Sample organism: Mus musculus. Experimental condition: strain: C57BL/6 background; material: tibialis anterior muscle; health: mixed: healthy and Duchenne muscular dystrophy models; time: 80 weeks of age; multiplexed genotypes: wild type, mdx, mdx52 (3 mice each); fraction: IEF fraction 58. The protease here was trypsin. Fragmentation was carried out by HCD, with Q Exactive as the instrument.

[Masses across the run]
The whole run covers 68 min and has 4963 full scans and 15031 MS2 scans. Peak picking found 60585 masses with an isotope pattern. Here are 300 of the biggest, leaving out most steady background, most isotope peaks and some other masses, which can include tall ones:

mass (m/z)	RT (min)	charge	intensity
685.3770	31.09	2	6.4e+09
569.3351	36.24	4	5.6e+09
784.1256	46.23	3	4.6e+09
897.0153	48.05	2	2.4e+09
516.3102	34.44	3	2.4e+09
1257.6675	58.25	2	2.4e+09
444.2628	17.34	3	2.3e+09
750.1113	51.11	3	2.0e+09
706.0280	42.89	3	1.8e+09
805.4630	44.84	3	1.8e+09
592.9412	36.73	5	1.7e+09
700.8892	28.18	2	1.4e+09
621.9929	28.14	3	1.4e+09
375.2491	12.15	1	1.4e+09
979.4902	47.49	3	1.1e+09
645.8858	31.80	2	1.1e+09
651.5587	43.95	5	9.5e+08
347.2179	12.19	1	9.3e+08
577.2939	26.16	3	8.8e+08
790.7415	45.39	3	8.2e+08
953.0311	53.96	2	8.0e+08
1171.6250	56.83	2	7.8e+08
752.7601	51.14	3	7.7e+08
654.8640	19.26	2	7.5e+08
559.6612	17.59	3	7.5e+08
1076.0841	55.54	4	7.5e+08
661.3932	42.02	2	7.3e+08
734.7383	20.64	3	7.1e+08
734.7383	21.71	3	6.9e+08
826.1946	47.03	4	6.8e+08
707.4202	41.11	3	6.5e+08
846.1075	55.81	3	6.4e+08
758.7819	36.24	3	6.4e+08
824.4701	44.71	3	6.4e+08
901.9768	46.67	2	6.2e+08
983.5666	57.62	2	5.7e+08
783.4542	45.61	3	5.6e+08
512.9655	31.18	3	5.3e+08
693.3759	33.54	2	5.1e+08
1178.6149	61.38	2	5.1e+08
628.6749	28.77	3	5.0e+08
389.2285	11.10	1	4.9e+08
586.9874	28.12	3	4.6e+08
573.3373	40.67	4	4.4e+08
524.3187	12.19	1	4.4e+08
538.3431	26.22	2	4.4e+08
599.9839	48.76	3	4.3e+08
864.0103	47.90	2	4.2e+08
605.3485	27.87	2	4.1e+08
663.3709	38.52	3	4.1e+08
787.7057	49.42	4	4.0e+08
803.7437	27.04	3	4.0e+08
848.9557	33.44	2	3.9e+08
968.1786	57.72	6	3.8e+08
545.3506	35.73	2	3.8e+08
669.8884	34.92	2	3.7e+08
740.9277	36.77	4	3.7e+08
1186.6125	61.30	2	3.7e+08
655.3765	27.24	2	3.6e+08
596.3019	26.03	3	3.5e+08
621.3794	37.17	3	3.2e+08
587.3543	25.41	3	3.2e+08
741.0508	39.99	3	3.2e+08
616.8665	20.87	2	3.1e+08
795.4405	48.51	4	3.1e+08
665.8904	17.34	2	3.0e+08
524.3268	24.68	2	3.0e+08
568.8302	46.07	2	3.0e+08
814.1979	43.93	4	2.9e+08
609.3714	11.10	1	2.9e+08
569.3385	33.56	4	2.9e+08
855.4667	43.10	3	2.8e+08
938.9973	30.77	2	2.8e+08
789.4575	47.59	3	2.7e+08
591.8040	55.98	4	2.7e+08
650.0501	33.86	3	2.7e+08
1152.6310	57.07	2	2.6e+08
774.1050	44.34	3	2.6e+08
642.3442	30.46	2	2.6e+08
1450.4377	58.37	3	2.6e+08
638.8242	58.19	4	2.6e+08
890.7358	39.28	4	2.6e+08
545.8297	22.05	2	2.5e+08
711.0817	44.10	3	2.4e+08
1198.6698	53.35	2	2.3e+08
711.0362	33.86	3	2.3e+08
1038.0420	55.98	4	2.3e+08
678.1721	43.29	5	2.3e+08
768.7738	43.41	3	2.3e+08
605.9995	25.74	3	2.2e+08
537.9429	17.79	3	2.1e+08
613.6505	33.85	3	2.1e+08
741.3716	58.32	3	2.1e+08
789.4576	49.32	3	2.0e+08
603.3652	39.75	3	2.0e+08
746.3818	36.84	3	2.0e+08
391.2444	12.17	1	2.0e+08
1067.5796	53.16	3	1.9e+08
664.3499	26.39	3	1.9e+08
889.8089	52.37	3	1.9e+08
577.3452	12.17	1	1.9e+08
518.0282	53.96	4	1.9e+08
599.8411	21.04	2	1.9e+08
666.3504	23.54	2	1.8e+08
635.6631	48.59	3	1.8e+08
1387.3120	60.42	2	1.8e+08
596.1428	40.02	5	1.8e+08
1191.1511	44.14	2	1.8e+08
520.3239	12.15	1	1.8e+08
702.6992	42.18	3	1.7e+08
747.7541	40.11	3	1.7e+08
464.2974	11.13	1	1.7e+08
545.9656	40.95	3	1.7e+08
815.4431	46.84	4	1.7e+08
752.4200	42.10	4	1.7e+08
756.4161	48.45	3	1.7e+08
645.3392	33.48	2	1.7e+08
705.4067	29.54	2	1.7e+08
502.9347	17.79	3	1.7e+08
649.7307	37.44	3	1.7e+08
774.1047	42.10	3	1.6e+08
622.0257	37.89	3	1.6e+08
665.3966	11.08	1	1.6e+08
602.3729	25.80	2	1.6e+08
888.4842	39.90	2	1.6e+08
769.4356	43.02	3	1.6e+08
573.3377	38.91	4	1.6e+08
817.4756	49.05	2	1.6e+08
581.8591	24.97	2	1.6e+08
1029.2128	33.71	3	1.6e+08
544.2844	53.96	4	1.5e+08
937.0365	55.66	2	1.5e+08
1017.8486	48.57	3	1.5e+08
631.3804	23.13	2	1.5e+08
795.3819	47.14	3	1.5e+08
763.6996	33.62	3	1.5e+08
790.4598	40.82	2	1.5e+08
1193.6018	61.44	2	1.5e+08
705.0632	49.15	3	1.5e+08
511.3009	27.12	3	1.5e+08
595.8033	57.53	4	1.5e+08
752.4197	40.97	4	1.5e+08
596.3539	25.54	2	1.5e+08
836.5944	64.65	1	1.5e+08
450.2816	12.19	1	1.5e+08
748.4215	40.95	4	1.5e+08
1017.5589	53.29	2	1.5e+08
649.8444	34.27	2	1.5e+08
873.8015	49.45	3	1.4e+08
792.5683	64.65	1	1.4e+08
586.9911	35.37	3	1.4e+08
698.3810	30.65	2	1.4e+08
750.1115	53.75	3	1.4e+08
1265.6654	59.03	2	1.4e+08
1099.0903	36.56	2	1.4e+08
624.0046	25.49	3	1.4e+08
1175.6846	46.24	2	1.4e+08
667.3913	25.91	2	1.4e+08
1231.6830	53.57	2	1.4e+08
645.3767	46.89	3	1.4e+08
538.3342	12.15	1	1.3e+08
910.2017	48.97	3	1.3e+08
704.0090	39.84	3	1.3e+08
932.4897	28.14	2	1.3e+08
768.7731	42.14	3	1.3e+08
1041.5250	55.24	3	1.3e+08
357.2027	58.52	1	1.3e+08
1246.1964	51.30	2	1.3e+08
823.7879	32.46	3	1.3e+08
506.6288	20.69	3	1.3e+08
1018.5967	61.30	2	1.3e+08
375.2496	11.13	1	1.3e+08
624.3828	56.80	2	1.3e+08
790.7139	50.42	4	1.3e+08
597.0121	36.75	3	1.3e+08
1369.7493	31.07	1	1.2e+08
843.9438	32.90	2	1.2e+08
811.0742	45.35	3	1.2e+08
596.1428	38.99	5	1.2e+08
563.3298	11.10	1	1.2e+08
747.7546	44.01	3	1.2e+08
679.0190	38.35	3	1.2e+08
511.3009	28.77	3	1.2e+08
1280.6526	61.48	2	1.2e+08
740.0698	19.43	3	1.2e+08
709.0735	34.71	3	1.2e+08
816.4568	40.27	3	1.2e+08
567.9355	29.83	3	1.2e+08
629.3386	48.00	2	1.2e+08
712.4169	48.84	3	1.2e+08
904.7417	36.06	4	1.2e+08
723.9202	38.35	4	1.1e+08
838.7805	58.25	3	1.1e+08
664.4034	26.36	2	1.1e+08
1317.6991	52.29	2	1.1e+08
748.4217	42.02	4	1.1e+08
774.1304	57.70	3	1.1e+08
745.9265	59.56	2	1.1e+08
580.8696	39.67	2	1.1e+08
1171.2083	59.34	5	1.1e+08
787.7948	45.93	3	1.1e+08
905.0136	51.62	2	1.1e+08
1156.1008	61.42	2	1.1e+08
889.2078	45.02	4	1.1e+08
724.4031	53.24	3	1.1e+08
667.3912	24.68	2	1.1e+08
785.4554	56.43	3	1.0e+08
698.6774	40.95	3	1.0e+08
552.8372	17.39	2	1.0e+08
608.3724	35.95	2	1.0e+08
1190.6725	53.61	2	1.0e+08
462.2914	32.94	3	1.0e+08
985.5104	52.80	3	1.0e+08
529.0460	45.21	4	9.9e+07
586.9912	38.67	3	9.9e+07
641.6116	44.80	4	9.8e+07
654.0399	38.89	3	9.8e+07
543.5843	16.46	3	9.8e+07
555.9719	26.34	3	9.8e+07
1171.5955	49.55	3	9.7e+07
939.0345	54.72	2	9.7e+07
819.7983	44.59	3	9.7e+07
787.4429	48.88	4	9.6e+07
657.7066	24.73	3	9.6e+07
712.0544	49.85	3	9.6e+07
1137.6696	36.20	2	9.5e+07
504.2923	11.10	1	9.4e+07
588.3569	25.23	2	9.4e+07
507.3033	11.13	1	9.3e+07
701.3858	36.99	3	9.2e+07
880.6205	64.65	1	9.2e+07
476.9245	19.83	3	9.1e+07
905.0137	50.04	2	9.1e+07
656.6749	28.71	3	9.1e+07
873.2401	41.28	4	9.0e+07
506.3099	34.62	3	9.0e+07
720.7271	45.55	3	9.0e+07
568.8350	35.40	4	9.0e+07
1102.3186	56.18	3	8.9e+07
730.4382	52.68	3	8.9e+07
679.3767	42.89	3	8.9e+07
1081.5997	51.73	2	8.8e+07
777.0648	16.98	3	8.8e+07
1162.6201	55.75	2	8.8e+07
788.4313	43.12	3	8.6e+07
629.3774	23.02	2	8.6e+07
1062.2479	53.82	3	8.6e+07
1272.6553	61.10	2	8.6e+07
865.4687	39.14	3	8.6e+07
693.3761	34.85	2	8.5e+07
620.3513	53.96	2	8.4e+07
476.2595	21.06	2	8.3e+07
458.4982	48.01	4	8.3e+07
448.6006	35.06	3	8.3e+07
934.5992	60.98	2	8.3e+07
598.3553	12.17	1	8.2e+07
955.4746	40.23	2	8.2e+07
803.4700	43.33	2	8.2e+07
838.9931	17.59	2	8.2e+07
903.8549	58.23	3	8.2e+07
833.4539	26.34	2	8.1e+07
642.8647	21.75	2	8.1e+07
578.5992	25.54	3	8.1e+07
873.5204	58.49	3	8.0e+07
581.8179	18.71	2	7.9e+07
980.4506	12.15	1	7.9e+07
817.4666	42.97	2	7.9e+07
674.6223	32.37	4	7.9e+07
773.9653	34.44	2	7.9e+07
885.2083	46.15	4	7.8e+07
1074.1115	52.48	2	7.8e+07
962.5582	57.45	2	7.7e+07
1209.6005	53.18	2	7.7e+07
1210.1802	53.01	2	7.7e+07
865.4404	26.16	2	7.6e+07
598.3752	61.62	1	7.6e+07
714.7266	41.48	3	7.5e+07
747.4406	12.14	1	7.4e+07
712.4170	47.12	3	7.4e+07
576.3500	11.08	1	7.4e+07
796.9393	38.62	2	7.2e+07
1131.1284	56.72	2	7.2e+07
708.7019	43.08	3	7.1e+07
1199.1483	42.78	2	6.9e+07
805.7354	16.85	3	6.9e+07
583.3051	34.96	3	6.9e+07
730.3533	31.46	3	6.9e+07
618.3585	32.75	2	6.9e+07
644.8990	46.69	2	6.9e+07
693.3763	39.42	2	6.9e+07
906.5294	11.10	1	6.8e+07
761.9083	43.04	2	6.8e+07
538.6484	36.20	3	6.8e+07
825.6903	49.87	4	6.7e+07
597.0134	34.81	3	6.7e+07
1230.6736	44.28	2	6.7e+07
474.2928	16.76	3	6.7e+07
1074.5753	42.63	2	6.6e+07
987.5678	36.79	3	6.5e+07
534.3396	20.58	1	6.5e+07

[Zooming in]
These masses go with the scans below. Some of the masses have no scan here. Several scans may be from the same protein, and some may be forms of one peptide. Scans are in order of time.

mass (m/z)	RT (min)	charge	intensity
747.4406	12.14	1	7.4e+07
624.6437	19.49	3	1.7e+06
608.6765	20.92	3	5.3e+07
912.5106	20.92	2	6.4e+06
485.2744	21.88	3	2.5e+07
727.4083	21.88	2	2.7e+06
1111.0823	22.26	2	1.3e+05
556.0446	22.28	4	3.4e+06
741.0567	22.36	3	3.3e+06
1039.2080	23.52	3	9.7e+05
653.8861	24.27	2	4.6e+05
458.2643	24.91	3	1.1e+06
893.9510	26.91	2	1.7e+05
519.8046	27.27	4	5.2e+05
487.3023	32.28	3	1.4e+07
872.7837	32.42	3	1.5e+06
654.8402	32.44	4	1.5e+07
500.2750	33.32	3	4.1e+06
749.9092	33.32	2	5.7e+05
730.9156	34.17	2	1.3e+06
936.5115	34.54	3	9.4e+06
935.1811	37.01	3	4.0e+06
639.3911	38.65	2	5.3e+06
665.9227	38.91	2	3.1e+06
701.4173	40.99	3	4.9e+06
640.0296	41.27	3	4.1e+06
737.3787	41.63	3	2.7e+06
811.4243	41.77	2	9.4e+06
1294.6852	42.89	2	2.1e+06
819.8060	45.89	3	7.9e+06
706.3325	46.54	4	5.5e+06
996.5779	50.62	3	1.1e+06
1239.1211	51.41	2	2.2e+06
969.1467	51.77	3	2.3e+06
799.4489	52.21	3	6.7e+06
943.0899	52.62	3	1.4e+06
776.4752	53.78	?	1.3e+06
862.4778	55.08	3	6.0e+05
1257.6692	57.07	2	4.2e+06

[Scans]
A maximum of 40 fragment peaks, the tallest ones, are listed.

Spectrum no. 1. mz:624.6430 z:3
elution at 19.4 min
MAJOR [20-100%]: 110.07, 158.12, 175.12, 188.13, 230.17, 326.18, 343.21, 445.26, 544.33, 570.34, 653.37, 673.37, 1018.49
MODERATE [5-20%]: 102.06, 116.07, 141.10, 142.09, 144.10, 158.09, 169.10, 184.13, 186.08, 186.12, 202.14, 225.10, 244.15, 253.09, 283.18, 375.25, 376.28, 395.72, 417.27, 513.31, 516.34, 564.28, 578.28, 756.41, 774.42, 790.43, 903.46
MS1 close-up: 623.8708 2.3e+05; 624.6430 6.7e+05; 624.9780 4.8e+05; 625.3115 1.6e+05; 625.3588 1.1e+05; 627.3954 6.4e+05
Call: (+229.16)-GGTVETEDHM(+15.99)GGIPAR
Confidence in the match: 99%
Protein: Phosphatidylinositol 4-phosphate 5-kinase type-1 alpha (Pip5k1a, P70182)
Peak labels: 102.06 immonium E, 110.07 immonium H, 141.10 internal PA-CO, 158.09 y1-NH3, 169.10 internal PA, 175.12 y1, 225.10 internal DH-CO, 230.17 cleaved tag, 253.09 internal DH, 326.18 y3-NH3, 343.21 y3, 417.27 a3, 445.26 b3, 513.31 y5, 516.34 a4, 544.33 b4, 570.34 y6, 578.28 b9++, 653.37 y7-CH4SO, 673.37 b5, 756.41 b6-H2O, 774.42 b6, 790.43 y8-CH4SO, 903.46 b7, 1018.49 b8

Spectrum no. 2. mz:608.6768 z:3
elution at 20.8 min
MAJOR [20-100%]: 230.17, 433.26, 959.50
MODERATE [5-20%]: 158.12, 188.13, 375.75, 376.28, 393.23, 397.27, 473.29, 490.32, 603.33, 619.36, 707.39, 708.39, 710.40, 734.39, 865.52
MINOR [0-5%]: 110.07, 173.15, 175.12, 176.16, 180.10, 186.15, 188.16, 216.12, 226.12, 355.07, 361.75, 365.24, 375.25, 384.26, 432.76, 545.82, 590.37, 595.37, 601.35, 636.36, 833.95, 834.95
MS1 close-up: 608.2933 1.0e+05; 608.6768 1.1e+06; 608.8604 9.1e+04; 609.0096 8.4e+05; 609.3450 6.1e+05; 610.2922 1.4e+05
Call: (+229.16)-YK(+229.16)DPQDENK(+229.16)
Confidence in the match: 99%
Protein: DCN1-like protein 2 (Dcun1d2, Q8BZJ7) (or a close relative)
Peak labels: 226.12 internal PQ, 230.17 cleaved tag, 365.24 a1, 375.75 b2++, 376.28 y1, 393.23 b1, 433.26 b3++, 473.29 y2-NH3, 490.32 y2, 545.82 b5++, 601.35 y3-H2O, 603.33 b6++, 619.36 y3, 707.39 y8-H2O++, 734.39 y4, 865.52 b3, 959.50 y6

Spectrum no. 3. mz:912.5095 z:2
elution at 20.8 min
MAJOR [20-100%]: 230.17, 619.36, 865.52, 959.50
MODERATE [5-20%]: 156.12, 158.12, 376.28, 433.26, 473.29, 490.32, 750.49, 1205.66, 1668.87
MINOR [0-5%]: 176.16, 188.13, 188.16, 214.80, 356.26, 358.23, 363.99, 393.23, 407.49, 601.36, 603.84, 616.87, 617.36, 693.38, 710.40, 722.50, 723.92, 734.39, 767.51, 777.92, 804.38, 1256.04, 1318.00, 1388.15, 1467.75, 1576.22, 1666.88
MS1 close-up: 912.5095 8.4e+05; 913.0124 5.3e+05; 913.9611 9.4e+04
Same neutral mass as scan 2, at another charge and at about the same time. The peaks in common include scan 2's b1, b3, y1, y2, y3, y4 and y6.
Call: (+229.16)-YK(+229.16)DPQDENK(+229.16)
Confidence in the match: 99%
Protein: DCN1-like protein 2 (Dcun1d2, Q8BZJ7) (or a close relative)
Peak labels: 230.17 cleaved tag, 376.28 y1, 393.23 b1, 473.29 y2-NH3, 490.32 y2, 601.36 y3-H2O, 619.36 y3, 722.50 a2, 734.39 y4, 750.49 b2, 865.52 b3, 959.50 y6, 1205.66 b6

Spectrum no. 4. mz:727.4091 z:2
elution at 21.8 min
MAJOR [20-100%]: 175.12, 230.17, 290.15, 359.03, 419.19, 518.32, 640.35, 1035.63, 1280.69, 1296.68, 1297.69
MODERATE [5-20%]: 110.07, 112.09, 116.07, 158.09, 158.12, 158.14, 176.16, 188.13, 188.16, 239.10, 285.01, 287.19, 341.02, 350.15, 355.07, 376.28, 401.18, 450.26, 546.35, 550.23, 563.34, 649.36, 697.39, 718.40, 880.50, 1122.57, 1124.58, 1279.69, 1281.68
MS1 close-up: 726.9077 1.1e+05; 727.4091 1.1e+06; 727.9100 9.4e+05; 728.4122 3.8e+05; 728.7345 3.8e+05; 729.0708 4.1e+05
Call: (+229.16)-GYLK(+229.16)DEDR
Confidence in the match: 99%
Protein: Long-chain-fatty-acid--CoA ligase 6 (Acsl6, Q91WC3)
Peak labels: 112.09 immonium R-NH3, 158.09 y1-NH3, 175.12 y1, 230.17 cleaved tag, 287.19 b1, 290.15 y2, 401.18 y3-H2O, 419.19 y3, 450.26 b2, 518.32 b5++, 563.34 b3, 640.35 b7++, 718.40 p-H2O++, 1035.63 b5, 1279.69 b7, 1280.69 b7 isotope

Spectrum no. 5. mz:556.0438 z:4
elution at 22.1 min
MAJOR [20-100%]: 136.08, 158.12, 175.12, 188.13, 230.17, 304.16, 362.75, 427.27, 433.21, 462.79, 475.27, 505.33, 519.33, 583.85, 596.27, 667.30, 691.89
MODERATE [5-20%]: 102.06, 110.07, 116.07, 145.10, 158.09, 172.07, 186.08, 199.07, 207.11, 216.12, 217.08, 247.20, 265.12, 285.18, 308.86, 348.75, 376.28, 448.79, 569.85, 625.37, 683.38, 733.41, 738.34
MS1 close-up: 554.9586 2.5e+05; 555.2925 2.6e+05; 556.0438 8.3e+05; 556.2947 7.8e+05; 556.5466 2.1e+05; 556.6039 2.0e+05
Call: (+229.16)-K(+229.16)HEAIETDTAAYEER
Confidence in the match: 99%
Protein: Spectrin beta chain, erythrocytic (Sptb, P15508)
Peak labels: 102.06 immonium E, 110.07 immonium H, 136.08 immonium Y, 158.09 y1-NH3, 175.12 y1, 199.07 internal TD-H2O, 217.08 internal TD, 230.17 cleaved tag, 285.18 b3+++, 304.16 y2, 308.86 b4+++, 362.75 b2++, 427.27 b3++, 433.21 y3, 462.79 b4++, 519.33 b5++, 583.85 b6++, 596.27 y4, 625.37 b7-H2O++, 667.30 y5, 691.89 b8++, 733.41 b9-H2O++, 738.34 y6

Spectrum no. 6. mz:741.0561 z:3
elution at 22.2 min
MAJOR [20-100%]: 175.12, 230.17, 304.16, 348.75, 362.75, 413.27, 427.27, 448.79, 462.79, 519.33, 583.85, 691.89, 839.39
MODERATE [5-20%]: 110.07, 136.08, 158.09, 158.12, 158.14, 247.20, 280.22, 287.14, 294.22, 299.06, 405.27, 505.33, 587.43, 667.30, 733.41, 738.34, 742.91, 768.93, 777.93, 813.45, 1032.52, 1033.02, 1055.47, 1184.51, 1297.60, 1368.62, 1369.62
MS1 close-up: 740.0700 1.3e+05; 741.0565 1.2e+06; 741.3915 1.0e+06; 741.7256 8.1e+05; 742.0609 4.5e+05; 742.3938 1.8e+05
Same neutral mass as scan 5, in a different charge state and at about the same time. Recurring here: that scan's b4++, b5++, b6++, b8++, y1, y2, y5 and y6.
Call: (+229.16)-K(+229.16)HEAIETDTAAYEER
Confidence in the match: 99%
Protein: Spectrin beta chain, erythrocytic (Sptb, P15508)
Peak labels: 110.07 immonium H, 136.08 immonium Y, 158.09 y1-NH3, 175.12 y1, 230.17 cleaved tag, 287.14 y2-NH3, 294.22 b1++, 304.16 y2, 362.75 b2++, 427.27 b3++, 462.79 b4++, 519.33 b5++, 583.85 b6++, 587.43 b1, 667.30 y5, 691.89 b8++, 733.41 b9-H2O++, 738.34 y6, 768.93 b10-H2O++, 777.93 b10++, 813.45 b11++, 839.39 y7, 1055.47 y9, 1184.51 y10, 1297.60 y11, 1368.62 y12, 1369.62 y12 isotope

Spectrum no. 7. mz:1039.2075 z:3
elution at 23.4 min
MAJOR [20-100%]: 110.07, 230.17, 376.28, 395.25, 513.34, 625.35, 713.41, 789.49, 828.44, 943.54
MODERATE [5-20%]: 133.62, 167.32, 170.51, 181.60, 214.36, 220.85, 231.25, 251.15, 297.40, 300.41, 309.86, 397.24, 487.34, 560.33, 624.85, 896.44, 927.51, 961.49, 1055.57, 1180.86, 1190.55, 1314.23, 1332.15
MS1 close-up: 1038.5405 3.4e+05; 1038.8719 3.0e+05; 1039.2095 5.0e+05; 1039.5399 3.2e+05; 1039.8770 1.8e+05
Call: (+229.16)-K(+229.16)SDTTAGEAGESSELHQVDAEHK(+229.16) isolated at M+2
Confidence in the match: 90%
Protein: EH domain-binding protein 1-like protein 1 (Ehbp1l1, Q99MS7)
Peak labels: 110.07 immonium H, 230.17 cleaved tag, 251.15 internal LH, 376.28 y1, 395.25 b3++, 513.34 y2, 560.33 b7++, 624.85 b8++, 625.35 y3-NH3, 713.41 y4, 789.49 b3, 828.44 y5, 896.44 b14-NH3++, 927.51 y6, 961.49 b15++, 1055.57 y7

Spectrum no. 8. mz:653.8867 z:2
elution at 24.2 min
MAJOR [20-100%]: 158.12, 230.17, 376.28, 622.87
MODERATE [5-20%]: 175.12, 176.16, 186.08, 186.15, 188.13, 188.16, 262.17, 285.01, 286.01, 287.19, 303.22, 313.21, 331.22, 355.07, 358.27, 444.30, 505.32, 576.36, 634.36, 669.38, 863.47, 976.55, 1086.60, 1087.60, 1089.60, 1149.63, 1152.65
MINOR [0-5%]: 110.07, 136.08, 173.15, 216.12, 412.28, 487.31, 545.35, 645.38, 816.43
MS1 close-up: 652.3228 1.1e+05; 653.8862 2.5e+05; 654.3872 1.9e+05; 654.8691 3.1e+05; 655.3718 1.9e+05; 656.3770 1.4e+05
Call: (+229.16)-TLTQEEK(+229.16)
Confidence in the match: 99%
Protein: tRNA (guanine(10)-N(2))-methyltransferase TRMT11 (Trmt11, Q9CWH5)
Peak labels: 230.17 cleaved tag, 303.22 a1, 331.22 b1, 358.27 y1-H2O, 376.28 y1, 444.30 b2, 487.31 y2-H2O, 505.32 y2, 545.35 b3, 634.36 y3, 645.38 p-NH3++, 863.47 y5, 976.55 y6

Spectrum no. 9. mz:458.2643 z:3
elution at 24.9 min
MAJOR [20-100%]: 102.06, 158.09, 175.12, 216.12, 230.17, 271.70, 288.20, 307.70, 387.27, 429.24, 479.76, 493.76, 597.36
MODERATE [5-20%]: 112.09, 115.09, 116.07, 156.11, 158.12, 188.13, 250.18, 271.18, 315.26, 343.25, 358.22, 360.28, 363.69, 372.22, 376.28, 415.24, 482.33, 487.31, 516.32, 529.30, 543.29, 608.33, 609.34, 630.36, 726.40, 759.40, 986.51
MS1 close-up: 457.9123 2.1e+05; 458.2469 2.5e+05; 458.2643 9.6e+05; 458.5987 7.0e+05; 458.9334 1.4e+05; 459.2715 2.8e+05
Call: (+229.16)-LRDENEVLR
Confidence in the match: 99%
Protein: Uveal autoantigen with coiled-coil domains and ankyrin repeats (Uaca, Q8CGB3)
Peak labels: 102.06 immonium E, 112.09 immonium R-NH3, 158.09 y1-NH3, 175.12 y1, 230.17 cleaved tag, 250.18 b2++, 271.18 y2-NH3, 288.20 y2, 307.70 b3++, 315.26 a1, 343.25 b1, 372.22 b4++, 387.27 y3, 429.24 b5++, 482.33 b2-NH3, 493.76 b6++, 516.32 y4, 543.29 b7++, 597.36 b3-NH3, 630.36 y5, 726.40 b4-NH3, 759.40 y6, 986.51 b6

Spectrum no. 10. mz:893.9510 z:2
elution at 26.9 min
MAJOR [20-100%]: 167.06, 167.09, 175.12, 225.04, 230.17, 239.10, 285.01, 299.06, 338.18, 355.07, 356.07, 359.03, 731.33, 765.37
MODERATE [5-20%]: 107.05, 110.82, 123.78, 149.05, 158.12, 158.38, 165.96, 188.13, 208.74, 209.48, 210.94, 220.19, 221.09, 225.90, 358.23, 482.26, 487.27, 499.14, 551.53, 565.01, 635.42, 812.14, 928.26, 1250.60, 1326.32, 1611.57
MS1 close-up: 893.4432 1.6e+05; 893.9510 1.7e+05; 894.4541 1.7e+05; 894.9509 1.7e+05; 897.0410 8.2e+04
Call: unidentified

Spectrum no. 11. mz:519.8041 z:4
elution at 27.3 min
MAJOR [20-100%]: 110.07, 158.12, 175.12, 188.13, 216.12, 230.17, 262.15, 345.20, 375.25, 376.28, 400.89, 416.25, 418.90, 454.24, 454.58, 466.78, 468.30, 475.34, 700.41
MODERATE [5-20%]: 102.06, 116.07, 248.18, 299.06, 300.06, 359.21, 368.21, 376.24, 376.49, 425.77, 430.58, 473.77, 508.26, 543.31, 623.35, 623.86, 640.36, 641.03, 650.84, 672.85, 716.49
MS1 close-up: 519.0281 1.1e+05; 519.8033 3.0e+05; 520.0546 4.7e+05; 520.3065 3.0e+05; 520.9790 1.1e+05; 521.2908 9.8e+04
Call: (+229.16)-EK(+229.16)DDRED(+14.02)QLVK(+229.16)
Confidence in the match: 65%
Also possible: (+229.16)-EK(+229.16)DDRE(+14.02)DQLVK(+229.16) 20%
The doubt is over which residue is modified.
Protein: CAP-Gly domain-containing linker protein 1 (Clip1, Q922J3)
Peak labels for the first candidate: 102.06 immonium E, 230.17 cleaved tag, 359.21 b1, 368.21 b5+++, 376.28 y1, 416.25 b3++, 454.24 b7+++, 454.58 b7+++ isotope, 473.77 b4++, 475.34 y2, 543.31 b5-NH3++, 623.35 y8++, 716.49 y4

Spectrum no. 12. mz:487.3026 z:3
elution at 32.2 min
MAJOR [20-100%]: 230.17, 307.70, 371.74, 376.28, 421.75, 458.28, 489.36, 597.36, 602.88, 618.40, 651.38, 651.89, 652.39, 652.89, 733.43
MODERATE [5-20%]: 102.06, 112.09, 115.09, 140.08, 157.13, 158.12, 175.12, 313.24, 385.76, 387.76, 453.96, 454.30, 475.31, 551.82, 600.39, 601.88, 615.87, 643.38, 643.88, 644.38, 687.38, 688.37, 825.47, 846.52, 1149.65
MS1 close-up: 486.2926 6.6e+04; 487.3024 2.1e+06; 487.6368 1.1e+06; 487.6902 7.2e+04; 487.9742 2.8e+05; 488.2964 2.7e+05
Call: (+229.16)-K(+100.02)RLDELK(+229.16)
Confidence in the match: 90%
Protein: ATP synthase F(0) complex subunit e, mitochondrial (Atp5me, Q06185)
Peak labels: 102.06 immonium E, 112.09 immonium R-NH3, 230.17 cleaved tag, 307.70 b2++, 376.28 y1, 421.75 b4++, 458.28 b1, 489.36 y2, 597.36 b2-NH3, 600.39 y3-H2O, 618.40 y3, 733.43 y4, 825.47 b4-NH3, 846.52 y5

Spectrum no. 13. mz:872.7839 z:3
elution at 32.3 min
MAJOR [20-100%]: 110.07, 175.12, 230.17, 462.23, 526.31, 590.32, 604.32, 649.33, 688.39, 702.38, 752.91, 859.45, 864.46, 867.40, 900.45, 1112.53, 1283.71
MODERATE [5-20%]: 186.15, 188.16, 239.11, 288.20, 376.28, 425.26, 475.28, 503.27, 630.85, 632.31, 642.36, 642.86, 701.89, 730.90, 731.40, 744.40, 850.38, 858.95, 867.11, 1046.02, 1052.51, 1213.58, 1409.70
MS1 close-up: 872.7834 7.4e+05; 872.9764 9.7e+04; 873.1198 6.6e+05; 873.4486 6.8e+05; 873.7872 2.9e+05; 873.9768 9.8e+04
Call: (+229.16)-GSEEW(+31.99)K(+229.16)PVTPDATSDTHLR
Confidence in the match: 90%
Protein: Myomesin-3 (Myom3, A2ABU4)
Peak labels: 110.07 immonium H, 175.12 y1, 230.17 cleaved tag, 239.11 internal TH, 288.20 y2, 425.26 y3, 475.28 a3, 503.27 b3, 526.31 y4, 604.32 b6++, 632.31 b4, 702.38 b8++, 752.91 b9++, 850.38 b5, 858.95 b11++, 859.45 b11++ isotope, 867.11 p-NH3+++, 900.45 y8, 1046.02 b15++, 1112.53 y10, 1213.58 y11, 1409.70 y13

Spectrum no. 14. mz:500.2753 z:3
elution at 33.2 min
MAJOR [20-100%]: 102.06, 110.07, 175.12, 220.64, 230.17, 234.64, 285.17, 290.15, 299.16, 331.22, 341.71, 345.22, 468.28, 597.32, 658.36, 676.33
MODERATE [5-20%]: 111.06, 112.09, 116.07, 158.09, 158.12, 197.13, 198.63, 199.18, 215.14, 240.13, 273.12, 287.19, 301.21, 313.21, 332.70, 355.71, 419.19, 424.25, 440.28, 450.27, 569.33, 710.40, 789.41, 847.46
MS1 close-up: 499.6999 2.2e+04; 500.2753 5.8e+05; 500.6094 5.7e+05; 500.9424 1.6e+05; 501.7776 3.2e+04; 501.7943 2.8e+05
Call: (+229.16)-THEILGSLEDR
Confidence in the match: 99%
Protein: Nestin (Nes, Q6P5H2)
Peak labels: 102.06 immonium E, 110.07 immonium H, 112.09 immonium R-NH3, 158.09 y1-NH3, 175.12 y1, 230.17 cleaved tag, 234.64 b2++, 273.12 y2-NH3, 290.15 y2, 299.16 b3++, 331.22 b1, 355.71 b4++, 419.19 y3, 440.28 a2, 450.27 b2-H2O, 468.28 b2, 569.33 a3, 597.32 b3, 676.33 y6, 710.40 b4, 789.41 y7

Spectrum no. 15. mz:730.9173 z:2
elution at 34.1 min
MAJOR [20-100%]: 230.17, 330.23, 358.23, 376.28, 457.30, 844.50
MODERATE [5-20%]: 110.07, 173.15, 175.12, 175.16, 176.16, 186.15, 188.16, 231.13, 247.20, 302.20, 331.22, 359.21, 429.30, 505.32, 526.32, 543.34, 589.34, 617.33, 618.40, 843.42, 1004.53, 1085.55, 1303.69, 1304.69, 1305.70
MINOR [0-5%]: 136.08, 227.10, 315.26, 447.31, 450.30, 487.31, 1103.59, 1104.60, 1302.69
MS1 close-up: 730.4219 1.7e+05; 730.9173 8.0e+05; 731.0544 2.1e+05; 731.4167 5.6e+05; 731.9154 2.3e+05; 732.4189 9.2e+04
Call: (+229.16)-QVC(+57.02)PELEK(+229.16)
Confidence in the match: 99%
Protein: Medium-chain acyl-CoA ligase ACSF2, mitochondrial (Acsf2, Q8VCW8)
Peak labels: 227.10 internal PE, 230.17 cleaved tag, 330.23 a1, 358.23 b1, 376.28 y1, 429.30 a2, 457.30 b2, 487.31 y2-H2O, 505.32 y2, 589.34 a3, 617.33 b3, 618.40 y3, 843.42 b5, 844.50 y5, 1004.53 y6, 1085.55 b7, 1103.59 y7, 1104.60 y7 isotope

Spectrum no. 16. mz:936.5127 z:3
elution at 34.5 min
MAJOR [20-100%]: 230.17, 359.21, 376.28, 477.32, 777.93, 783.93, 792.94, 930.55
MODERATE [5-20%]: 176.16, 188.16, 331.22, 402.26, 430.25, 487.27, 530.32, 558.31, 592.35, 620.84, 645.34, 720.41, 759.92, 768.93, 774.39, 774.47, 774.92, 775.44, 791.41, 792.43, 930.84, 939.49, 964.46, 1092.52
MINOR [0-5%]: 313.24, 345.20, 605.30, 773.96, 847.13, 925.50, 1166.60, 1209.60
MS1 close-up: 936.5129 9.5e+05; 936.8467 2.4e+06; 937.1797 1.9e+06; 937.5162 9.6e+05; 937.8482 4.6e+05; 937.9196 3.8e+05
Call: (+229.16)-EAGASEW(+3.99)QTVNNK(+229.16)PIQDTK(+229.16)
Confidence in the match: 90%
Protein: Myomesin-3 (Myom3, A2ABU4)
Peak labels: 230.17 cleaved tag, 331.22 a1, 359.21 b1, 376.28 y1, 402.26 a2, 430.25 b2, 477.32 y2, 487.27 b3, 530.32 a4, 558.31 b4, 592.35 y3, 645.34 b5, 720.41 y4, 774.39 b6, 930.55 y6, 930.84 p-NH3+++, 939.49 b13++, 964.46 b7, 1092.52 b8

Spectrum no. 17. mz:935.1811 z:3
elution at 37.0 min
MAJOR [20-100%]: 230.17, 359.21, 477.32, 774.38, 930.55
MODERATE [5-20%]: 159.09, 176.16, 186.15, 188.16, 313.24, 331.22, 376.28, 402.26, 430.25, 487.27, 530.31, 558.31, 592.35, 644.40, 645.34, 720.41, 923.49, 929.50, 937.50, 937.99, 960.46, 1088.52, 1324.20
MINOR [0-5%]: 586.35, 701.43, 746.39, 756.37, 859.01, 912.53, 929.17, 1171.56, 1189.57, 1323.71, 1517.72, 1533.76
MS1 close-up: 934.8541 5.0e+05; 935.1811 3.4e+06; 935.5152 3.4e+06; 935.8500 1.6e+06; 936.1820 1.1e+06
Relative to scan 16, the neutral mass is about 3.99 Da lighter. Recurring here: that scan's b4, b5, b6, y1, y2, y3, y4 and y6. Moved by the same mass, divided by the ion's charge: scan 16's b7 to 960.46, b8 to 1088.52, b13++ to 937.50.
Call: (+229.16)-EAGASEWQTVNNK(+229.16)PIQDTK(+229.16)
Confidence in the match: 99%
Protein: Myomesin-3 (Myom3, A2ABU4)
Peak labels: 159.09 immonium W, 230.17 cleaved tag, 331.22 a1, 359.21 b1, 376.28 y1, 402.26 a2, 430.25 b2, 477.32 y2, 487.27 b3, 530.31 a4, 558.31 b4, 586.35 internal NNK(+229.16), 592.35 y3, 644.40 y7++, 645.34 b5, 701.43 y8++, 720.41 y4, 746.39 a6, 756.37 b6-H2O, 774.38 b6, 912.53 y6-H2O, 929.17 p-H2O+++, 929.50 p-NH3+++, 930.55 y6, 937.50 b13++, 937.99 b13++ isotope, 960.46 b7, 1088.52 b8, 1171.56 b9-H2O, 1189.57 b9

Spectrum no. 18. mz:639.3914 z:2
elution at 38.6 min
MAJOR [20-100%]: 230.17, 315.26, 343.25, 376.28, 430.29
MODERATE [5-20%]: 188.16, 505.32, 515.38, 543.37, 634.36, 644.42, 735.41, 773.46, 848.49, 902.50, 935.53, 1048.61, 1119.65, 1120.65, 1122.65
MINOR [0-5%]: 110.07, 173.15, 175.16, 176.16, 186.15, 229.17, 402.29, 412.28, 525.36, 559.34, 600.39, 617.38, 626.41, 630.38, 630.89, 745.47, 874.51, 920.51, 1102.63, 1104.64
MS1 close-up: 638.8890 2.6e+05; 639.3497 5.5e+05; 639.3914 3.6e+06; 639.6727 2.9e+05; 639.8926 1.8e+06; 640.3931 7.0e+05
Call: (+229.16)-LSLTEEK(+229.16)
Confidence in the match: 99%
Protein: ATP-binding cassette sub-family D member 1 (Abcd1, P48410)
Peak labels: 230.17 cleaved tag, 315.26 a1, 343.25 b1, 376.28 y1, 402.29 a2, 412.28 b2-H2O, 430.29 b2, 505.32 y2, 515.38 a3, 525.36 b3-H2O, 543.37 b3, 626.41 b4-H2O, 630.38 p-H2O++, 630.89 p-H2O++ isotope, 634.36 y3, 644.42 b4, 735.41 y4, 745.47 a5, 773.46 b5, 848.49 y5, 874.51 a6, 902.50 b6, 935.53 y6

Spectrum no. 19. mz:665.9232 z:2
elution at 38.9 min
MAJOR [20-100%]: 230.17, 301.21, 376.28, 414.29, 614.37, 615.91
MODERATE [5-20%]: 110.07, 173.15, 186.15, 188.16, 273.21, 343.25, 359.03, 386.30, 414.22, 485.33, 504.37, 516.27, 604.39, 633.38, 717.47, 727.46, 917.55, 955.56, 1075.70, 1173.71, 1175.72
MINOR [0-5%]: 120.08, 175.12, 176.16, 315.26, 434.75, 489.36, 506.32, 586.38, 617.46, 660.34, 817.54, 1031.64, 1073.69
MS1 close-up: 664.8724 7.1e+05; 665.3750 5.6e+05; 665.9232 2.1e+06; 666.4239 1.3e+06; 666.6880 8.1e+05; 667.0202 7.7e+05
Call: (+229.16)-AIAEIK(+100.02)K(+229.16)
Confidence in the match: 90%
Protein: Succinate dehydrogenase [ubiquinone] iron-sulfur subunit, mitochondrial (Sdhb, Q9CQA3) (or a close relative)
Peak labels: 230.17 cleaved tag, 273.21 a1, 301.21 b1, 376.28 y1, 386.30 a2, 414.29 b2, 485.33 b3, 586.38 y2-H2O, 604.39 y2, 614.37 b4, 717.47 y3, 727.46 b5, 917.55 y5, 955.56 b6

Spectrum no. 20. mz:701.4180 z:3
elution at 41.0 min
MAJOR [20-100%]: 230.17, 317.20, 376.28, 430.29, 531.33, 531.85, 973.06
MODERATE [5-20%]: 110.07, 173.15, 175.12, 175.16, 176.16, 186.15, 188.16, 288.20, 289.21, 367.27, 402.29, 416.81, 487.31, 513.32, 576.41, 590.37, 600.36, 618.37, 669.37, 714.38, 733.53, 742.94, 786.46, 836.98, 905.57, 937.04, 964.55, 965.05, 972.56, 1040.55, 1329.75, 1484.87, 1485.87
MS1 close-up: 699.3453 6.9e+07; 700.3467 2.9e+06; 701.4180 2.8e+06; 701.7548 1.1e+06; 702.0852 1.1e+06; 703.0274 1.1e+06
Call: (+229.16)-SLTSPLDD(-18.01)TEVK(+229.16)K(+229.16)
Confidence in the match: 45%
Also possible: (+229.16)-SLTSPLD(-18.01)DTEVK(+229.16)K(+229.16) 45%
The doubt is over which residue is modified.
Protein: Vesicle-associated membrane protein-associated protein B (Vapb, Q9QY76)
Peak labels for the first candidate: 230.17 cleaved tag, 289.21 a1, 317.20 b1, 367.27 y2++, 376.28 y1, 402.29 a2, 416.81 y3++, 430.29 b2, 513.32 b3-H2O, 531.33 b3, 531.85 y5++, 590.37 a4, 600.36 b4-H2O, 618.37 b4, 733.53 y2, 742.94 y9++, 786.46 y10++, 836.98 y11++, 1040.55 b8, 1484.87 y9, 1485.87 y9 isotope

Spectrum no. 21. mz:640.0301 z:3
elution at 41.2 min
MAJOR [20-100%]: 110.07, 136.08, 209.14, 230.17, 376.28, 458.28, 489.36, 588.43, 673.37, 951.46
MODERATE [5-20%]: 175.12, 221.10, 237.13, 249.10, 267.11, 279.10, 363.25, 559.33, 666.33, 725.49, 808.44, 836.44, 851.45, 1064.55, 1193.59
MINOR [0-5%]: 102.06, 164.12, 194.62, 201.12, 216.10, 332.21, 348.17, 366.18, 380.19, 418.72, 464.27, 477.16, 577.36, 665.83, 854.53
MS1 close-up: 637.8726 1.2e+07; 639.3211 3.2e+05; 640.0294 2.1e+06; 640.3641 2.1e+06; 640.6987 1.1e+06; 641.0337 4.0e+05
Call: (+229.16)-K(+100.02)TNYDIEHVIK(+229.16)
Confidence in the match: 90%
Protein: Annexin A6 (Anxa6, P14824)
Peak labels: 102.06 immonium E, 110.07 immonium H, 136.08 immonium Y, 209.14 internal HV-CO, 216.10 internal TN, 230.17 cleaved tag, 237.13 internal HV, 249.10 internal EH-H2O, 267.11 internal EH, 279.10 internal YD, 348.17 internal EHV-H2O, 363.25 y4++, 366.18 internal EHV, 376.28 y1, 380.19 internal IEH, 418.72 b4++, 458.28 b1, 489.36 y2, 559.33 b2, 588.43 y3, 665.83 b8++, 666.33 b8++ isotope, 673.37 b3, 725.49 y4, 808.44 a4, 836.44 b4, 854.53 y5, 951.46 b5, 1064.55 b6, 1193.59 b7

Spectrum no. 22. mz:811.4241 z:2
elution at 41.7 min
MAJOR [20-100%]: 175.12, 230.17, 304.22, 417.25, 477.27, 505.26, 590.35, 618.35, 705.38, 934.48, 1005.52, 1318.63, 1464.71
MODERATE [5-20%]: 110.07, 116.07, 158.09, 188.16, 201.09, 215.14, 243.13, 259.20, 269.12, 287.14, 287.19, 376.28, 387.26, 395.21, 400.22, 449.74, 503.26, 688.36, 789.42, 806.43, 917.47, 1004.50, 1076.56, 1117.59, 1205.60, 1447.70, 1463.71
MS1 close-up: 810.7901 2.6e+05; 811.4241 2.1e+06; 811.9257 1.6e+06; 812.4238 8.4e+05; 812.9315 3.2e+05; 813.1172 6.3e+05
Call: (+229.16)-GW(+31.99)LSTQAAELER
Confidence in the match: 90%
Protein: Nestin (Nes, Q6P5H2)
Peak labels: 158.09 y1-NH3, 175.12 y1, 201.09 internal AE, 215.14 internal EL-CO, 230.17 cleaved tag, 243.13 internal EL, 259.20 a1, 287.14 y2-NH3, 287.19 b1, 400.22 y3-NH3, 417.25 y3, 477.27 a2, 505.26 b2, 590.35 a3, 618.35 b3, 688.36 y6, 705.38 b4, 806.43 b5, 917.47 y8, 934.48 b6, 1004.50 y9, 1005.52 b7, 1076.56 b8, 1117.59 y10, 1205.60 b9, 1318.63 y11-NH3

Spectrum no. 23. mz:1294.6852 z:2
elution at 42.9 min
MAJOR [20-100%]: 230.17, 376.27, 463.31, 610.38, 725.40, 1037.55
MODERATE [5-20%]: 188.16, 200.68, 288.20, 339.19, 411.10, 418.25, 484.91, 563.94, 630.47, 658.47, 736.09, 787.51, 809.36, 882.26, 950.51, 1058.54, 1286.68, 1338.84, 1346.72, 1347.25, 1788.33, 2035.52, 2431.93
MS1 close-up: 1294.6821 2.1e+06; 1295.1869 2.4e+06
Call: (+229.16)-AK(+229.16)EFGASEC(+57.02)ISPQDFSK(+229.16)
Confidence in the match: 99%
Protein: Alcohol dehydrogenase class-3 (Adh5, P28474)
Peak labels: 230.17 cleaved tag, 376.27 y1, 463.31 y2, 610.38 y3, 630.47 a2, 658.47 b2, 725.40 y4, 787.51 b3, 950.51 y6, 1037.55 y7

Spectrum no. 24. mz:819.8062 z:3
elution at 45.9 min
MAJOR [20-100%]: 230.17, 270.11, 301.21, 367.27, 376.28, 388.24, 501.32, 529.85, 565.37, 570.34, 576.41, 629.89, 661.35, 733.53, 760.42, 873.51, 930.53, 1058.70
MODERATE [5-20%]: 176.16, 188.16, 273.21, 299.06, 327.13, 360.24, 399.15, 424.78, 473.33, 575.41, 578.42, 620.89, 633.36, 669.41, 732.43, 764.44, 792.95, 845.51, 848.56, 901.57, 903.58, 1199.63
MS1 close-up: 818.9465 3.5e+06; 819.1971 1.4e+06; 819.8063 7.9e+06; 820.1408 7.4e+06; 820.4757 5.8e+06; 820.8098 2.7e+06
Call: (+229.16)-ASLC(+57.02)VLGPGDEAPLDK(+229.16)K(+229.16)
Confidence in the match: 99%
Protein: Dysferlin (Dysf, Q9ESD7)
Peak labels: 230.17 cleaved tag, 270.11 internal PGD, 273.21 a1, 301.21 b1, 327.13 internal GPGD, 360.24 a2, 367.27 y2++, 376.28 y1, 388.24 b2, 399.15 internal PGDE, 424.78 y3++, 473.33 a3, 501.32 b3, 529.85 y5++, 565.37 y6++, 620.89 y7-H2O++, 629.89 y7++, 633.36 a4, 661.35 b4, 732.43 a5, 733.53 y2, 760.42 b5, 764.44 y10++, 792.95 y11++, 845.51 a6, 848.56 y3, 873.51 b6, 930.53 b7, 1058.70 y5, 1199.63 b10

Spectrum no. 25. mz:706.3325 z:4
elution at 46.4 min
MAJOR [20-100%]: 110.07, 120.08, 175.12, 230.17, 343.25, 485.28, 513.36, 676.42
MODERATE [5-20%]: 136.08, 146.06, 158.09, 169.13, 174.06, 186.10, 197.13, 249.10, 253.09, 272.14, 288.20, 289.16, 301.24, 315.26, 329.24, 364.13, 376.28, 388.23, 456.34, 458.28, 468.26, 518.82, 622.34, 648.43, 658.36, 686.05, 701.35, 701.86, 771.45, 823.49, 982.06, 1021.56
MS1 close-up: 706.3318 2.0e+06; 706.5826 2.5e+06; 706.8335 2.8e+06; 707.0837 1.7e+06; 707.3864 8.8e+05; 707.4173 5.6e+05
Call: (+229.16)-ILGYFM(+15.99)DQHDSVESDW(+31.99)HPVNR
Confidence in the match: 75%
Protein: Myomesin-3 (Myom3, A2ABU4), if the peptide is right
Peak labels: 110.07 immonium H, 120.08 immonium F, 136.08 immonium Y, 158.09 y1-NH3, 169.13 internal PV-CO, 175.12 y1, 197.13 internal PV, 230.17 cleaved tag, 253.09 internal HD, 272.14 y2-NH3, 289.16 y2, 315.26 a1, 343.25 b1, 388.23 y3, 456.34 b2, 468.26 y4-NH3, 485.28 y4, 513.36 b3, 622.34 y5, 648.43 a4, 676.42 b4, 823.49 b5, 1021.56 b7-CH4SO

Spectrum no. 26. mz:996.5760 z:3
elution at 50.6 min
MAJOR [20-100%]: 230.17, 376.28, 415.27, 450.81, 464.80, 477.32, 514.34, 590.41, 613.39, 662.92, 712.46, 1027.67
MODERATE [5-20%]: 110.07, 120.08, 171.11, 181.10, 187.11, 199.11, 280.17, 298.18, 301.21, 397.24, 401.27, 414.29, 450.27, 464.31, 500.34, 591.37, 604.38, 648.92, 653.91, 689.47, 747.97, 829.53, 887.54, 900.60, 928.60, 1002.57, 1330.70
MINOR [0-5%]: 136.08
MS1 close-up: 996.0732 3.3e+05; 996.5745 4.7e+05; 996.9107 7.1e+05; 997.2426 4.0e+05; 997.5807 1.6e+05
Call: (+229.16)-K(+229.16)QNVVPTVVAVGGDVDM(+15.99)DVLTK(+229.16)
Confidence in the match: 99%
Protein: Collagen alpha-2(VI) chain (Col6a2, Q02788)
Peak labels: 171.11 internal VA, 181.10 internal PT-H2O, 199.11 internal PT, 230.17 cleaved tag, 280.17 internal VPT-H2O, 298.18 internal VPT, 376.28 y1, 397.24 internal VVPT, 415.27 b3++, 464.80 b4++, 477.32 y2, 514.34 b5++, 590.41 y3, 604.38 b7-H2O++, 613.39 b7++, 653.91 b8-H2O++, 662.92 b8++, 689.47 y4, 712.46 b9++, 747.97 b10++, 829.53 b3, 887.54 y6-CH4SO, 900.60 a4, 928.60 b4, 1002.57 y7-CH4SO, 1027.67 b5

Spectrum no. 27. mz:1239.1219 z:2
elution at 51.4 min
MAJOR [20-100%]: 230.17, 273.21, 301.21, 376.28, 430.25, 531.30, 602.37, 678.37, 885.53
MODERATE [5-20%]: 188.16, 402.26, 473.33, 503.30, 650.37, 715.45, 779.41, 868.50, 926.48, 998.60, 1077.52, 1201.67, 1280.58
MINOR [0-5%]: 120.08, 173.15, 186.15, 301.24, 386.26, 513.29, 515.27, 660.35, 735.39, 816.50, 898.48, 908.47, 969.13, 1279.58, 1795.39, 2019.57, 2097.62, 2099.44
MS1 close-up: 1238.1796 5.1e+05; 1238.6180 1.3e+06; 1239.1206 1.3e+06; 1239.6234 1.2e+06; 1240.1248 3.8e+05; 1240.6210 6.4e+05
Call: no peptide assigned

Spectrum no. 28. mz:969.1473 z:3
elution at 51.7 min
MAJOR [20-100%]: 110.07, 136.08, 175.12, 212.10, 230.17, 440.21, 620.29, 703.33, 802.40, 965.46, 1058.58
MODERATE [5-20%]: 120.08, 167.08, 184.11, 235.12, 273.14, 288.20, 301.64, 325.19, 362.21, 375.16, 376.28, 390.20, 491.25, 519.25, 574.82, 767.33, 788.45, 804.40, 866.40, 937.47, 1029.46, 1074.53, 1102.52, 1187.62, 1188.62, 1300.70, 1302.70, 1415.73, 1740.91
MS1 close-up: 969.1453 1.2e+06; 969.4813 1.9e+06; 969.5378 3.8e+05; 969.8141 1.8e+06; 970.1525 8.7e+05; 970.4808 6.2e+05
Call: (+229.16)-C(+57.02)ETM(+15.99)VYHPNIDLEGNVC(+57.02)LNILR
Confidence in the match: 99%
Protein: NEDD8-conjugating enzyme Ubc12 (Ube2m, P61082)
Peak labels: 110.07 immonium H, 136.08 immonium Y, 175.12 y1, 184.11 internal PN-CO, 212.10 internal PN, 230.17 cleaved tag, 235.12 internal HP, 288.20 y2, 325.19 internal PNI, 362.21 a1, 390.20 b1, 440.21 internal PNID, 491.25 a2, 519.25 b2, 620.29 b3, 703.33 b4-CH4SO, 767.33 b4, 788.45 y6, 802.40 b5-CH4SO, 866.40 b5, 965.46 b6-CH4SO, 1029.46 b6, 1058.58 y9, 1102.52 b7-CH4SO, 1187.62 y10, 1188.62 y10 isotope, 1300.70 y11, 1415.73 y12

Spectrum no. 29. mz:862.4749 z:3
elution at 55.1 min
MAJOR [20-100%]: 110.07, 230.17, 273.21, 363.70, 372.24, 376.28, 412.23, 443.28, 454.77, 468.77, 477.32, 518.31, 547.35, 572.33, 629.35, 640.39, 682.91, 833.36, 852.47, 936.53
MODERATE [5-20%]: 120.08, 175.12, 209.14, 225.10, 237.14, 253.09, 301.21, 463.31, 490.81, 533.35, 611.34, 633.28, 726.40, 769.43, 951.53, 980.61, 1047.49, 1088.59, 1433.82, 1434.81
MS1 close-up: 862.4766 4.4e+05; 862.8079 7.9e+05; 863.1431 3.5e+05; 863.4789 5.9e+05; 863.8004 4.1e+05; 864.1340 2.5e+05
Call: (+229.16)-AAAEGPPIVALVDHVM(+15.99)EYTK(+229.16)
Confidence in the match: 95%
Protein: Carnitine O-acetyltransferase (Crat, P47934)
Peak labels: 110.07 immonium H, 209.14 internal HV-CO, 225.10 internal DH-CO, 230.17 cleaved tag, 237.14 internal HV, 253.09 internal DH, 273.21 a1, 301.21 b1, 372.24 b2, 376.28 y1, 443.28 b3, 477.32 y2, 572.33 b4, 611.34 b5-H2O, 629.35 b5, 640.39 y3, 726.40 b6, 769.43 y4, 852.47 y5-CH4SO, 936.53 b8, 951.53 y6-CH4SO, 1088.59 y7-CH4SO, 1433.82 b13

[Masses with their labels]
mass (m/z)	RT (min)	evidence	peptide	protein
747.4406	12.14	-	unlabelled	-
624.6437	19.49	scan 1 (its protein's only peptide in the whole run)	(+229.16)-GGTVETEDHM(+15.99)GGIPAR	Pip5k1a (rests on one peptide)
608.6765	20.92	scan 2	(+229.16)-YK(+229.16)DPQDENK(+229.16)	Dcun1d2 (or a close relative)
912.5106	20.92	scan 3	(+229.16)-YK(+229.16)DPQDENK(+229.16)	Dcun1d2 (or a close relative)
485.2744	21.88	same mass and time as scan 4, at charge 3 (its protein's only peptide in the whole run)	(+229.16)-GYLK(+229.16)DEDR	Acsl6 (rests on one peptide)
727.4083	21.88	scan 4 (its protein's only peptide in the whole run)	(+229.16)-GYLK(+229.16)DEDR	Acsl6 (rests on one peptide)
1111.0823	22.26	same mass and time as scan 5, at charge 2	(+229.16)-K(+229.16)HEAIETDTAAYEER	Sptb
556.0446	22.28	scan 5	(+229.16)-K(+229.16)HEAIETDTAAYEER	Sptb
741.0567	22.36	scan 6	(+229.16)-K(+229.16)HEAIETDTAAYEER	Sptb
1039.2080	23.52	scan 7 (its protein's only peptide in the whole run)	(+229.16)-K(+229.16)SDTTAGEAGESSELHQVDAEHK(+229.16) isolated at M+2	Ehbp1l1 (rests on one peptide)
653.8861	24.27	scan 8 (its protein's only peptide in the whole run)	(+229.16)-TLTQEEK(+229.16)	Trmt11 (rests on one peptide)
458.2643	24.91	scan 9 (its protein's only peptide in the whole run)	(+229.16)-LRDENEVLR	Uaca (rests on one peptide)
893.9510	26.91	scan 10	unlabelled	-
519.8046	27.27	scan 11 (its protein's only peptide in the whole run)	(+229.16)-EK(+229.16)DDRED(+14.02)QLVK(+229.16) (site uncertain)	Clip1 (rests on one peptide)
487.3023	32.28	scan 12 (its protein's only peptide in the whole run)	(+229.16)-K(+100.02)RLDELK(+229.16)	Atp5me (rests on one peptide)
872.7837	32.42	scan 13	(+229.16)-GSEEW(+31.99)K(+229.16)PVTPDATSDTHLR	Myom3
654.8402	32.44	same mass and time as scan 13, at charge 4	(+229.16)-GSEEW(+31.99)K(+229.16)PVTPDATSDTHLR	Myom3
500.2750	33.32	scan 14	(+229.16)-THEILGSLEDR	Nes
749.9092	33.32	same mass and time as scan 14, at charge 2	(+229.16)-THEILGSLEDR	Nes
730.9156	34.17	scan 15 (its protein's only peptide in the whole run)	(+229.16)-QVC(+57.02)PELEK(+229.16)	Acsf2 (rests on one peptide)
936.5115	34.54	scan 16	(+229.16)-EAGASEW(+3.99)QTVNNK(+229.16)PIQDTK(+229.16)	Myom3
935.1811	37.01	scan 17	(+229.16)-EAGASEWQTVNNK(+229.16)PIQDTK(+229.16)	Myom3
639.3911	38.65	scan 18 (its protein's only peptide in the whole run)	(+229.16)-LSLTEEK(+229.16)	Abcd1 (rests on one peptide)
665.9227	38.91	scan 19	(+229.16)-AIAEIK(+100.02)K(+229.16)	Sdhb (or a close relative)
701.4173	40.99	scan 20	(+229.16)-SLTSPLDD(-18.01)TEVK(+229.16)K(+229.16) (site uncertain)	Vapb
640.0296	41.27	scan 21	(+229.16)-K(+100.02)TNYDIEHVIK(+229.16)	Anxa6
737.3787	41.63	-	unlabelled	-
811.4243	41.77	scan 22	(+229.16)-GW(+31.99)LSTQAAELER	Nes
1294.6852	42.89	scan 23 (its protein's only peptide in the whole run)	(+229.16)-AK(+229.16)EFGASEC(+57.02)ISPQDFSK(+229.16)	Adh5 (rests on one peptide)
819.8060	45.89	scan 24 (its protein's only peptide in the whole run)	(+229.16)-ASLC(+57.02)VLGPGDEAPLDK(+229.16)K(+229.16)	Dysf (rests on one peptide)
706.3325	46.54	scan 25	(+229.16)-ILGYFM(+15.99)DQHDSVESDW(+31.99)HPVNR (uncertain)	Myom3, if the peptide is right
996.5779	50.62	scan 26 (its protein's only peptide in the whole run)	(+229.16)-K(+229.16)QNVVPTVVAVGGDVDM(+15.99)DVLTK(+229.16)	Col6a2 (rests on one peptide)
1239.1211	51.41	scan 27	unlabelled	-
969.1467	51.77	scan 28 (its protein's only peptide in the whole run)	(+229.16)-C(+57.02)ETM(+15.99)VYHPNIDLEGNVC(+57.02)LNILR	Ube2m (rests on one peptide)
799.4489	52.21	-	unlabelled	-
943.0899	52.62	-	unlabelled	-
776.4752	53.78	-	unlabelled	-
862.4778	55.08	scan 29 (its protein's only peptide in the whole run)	(+229.16)-AAAEGPPIVALVDHVM(+15.99)EYTK(+229.16)	Crat (rests on one peptide)
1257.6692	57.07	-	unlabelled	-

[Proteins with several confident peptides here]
- Scans 13, 16 and 17: 2 peptides of Myomesin-3 (Myom3, A2ABU4). These scans cover residues 641-659 and 846-864 of its 1439 residues. Scan 25 may belong here too.
- Scans 14 and 22: 2 peptides of Nestin (Nes, Q6P5H2). These scans cover residues 124-135 and 913-923 of its 1864 residues.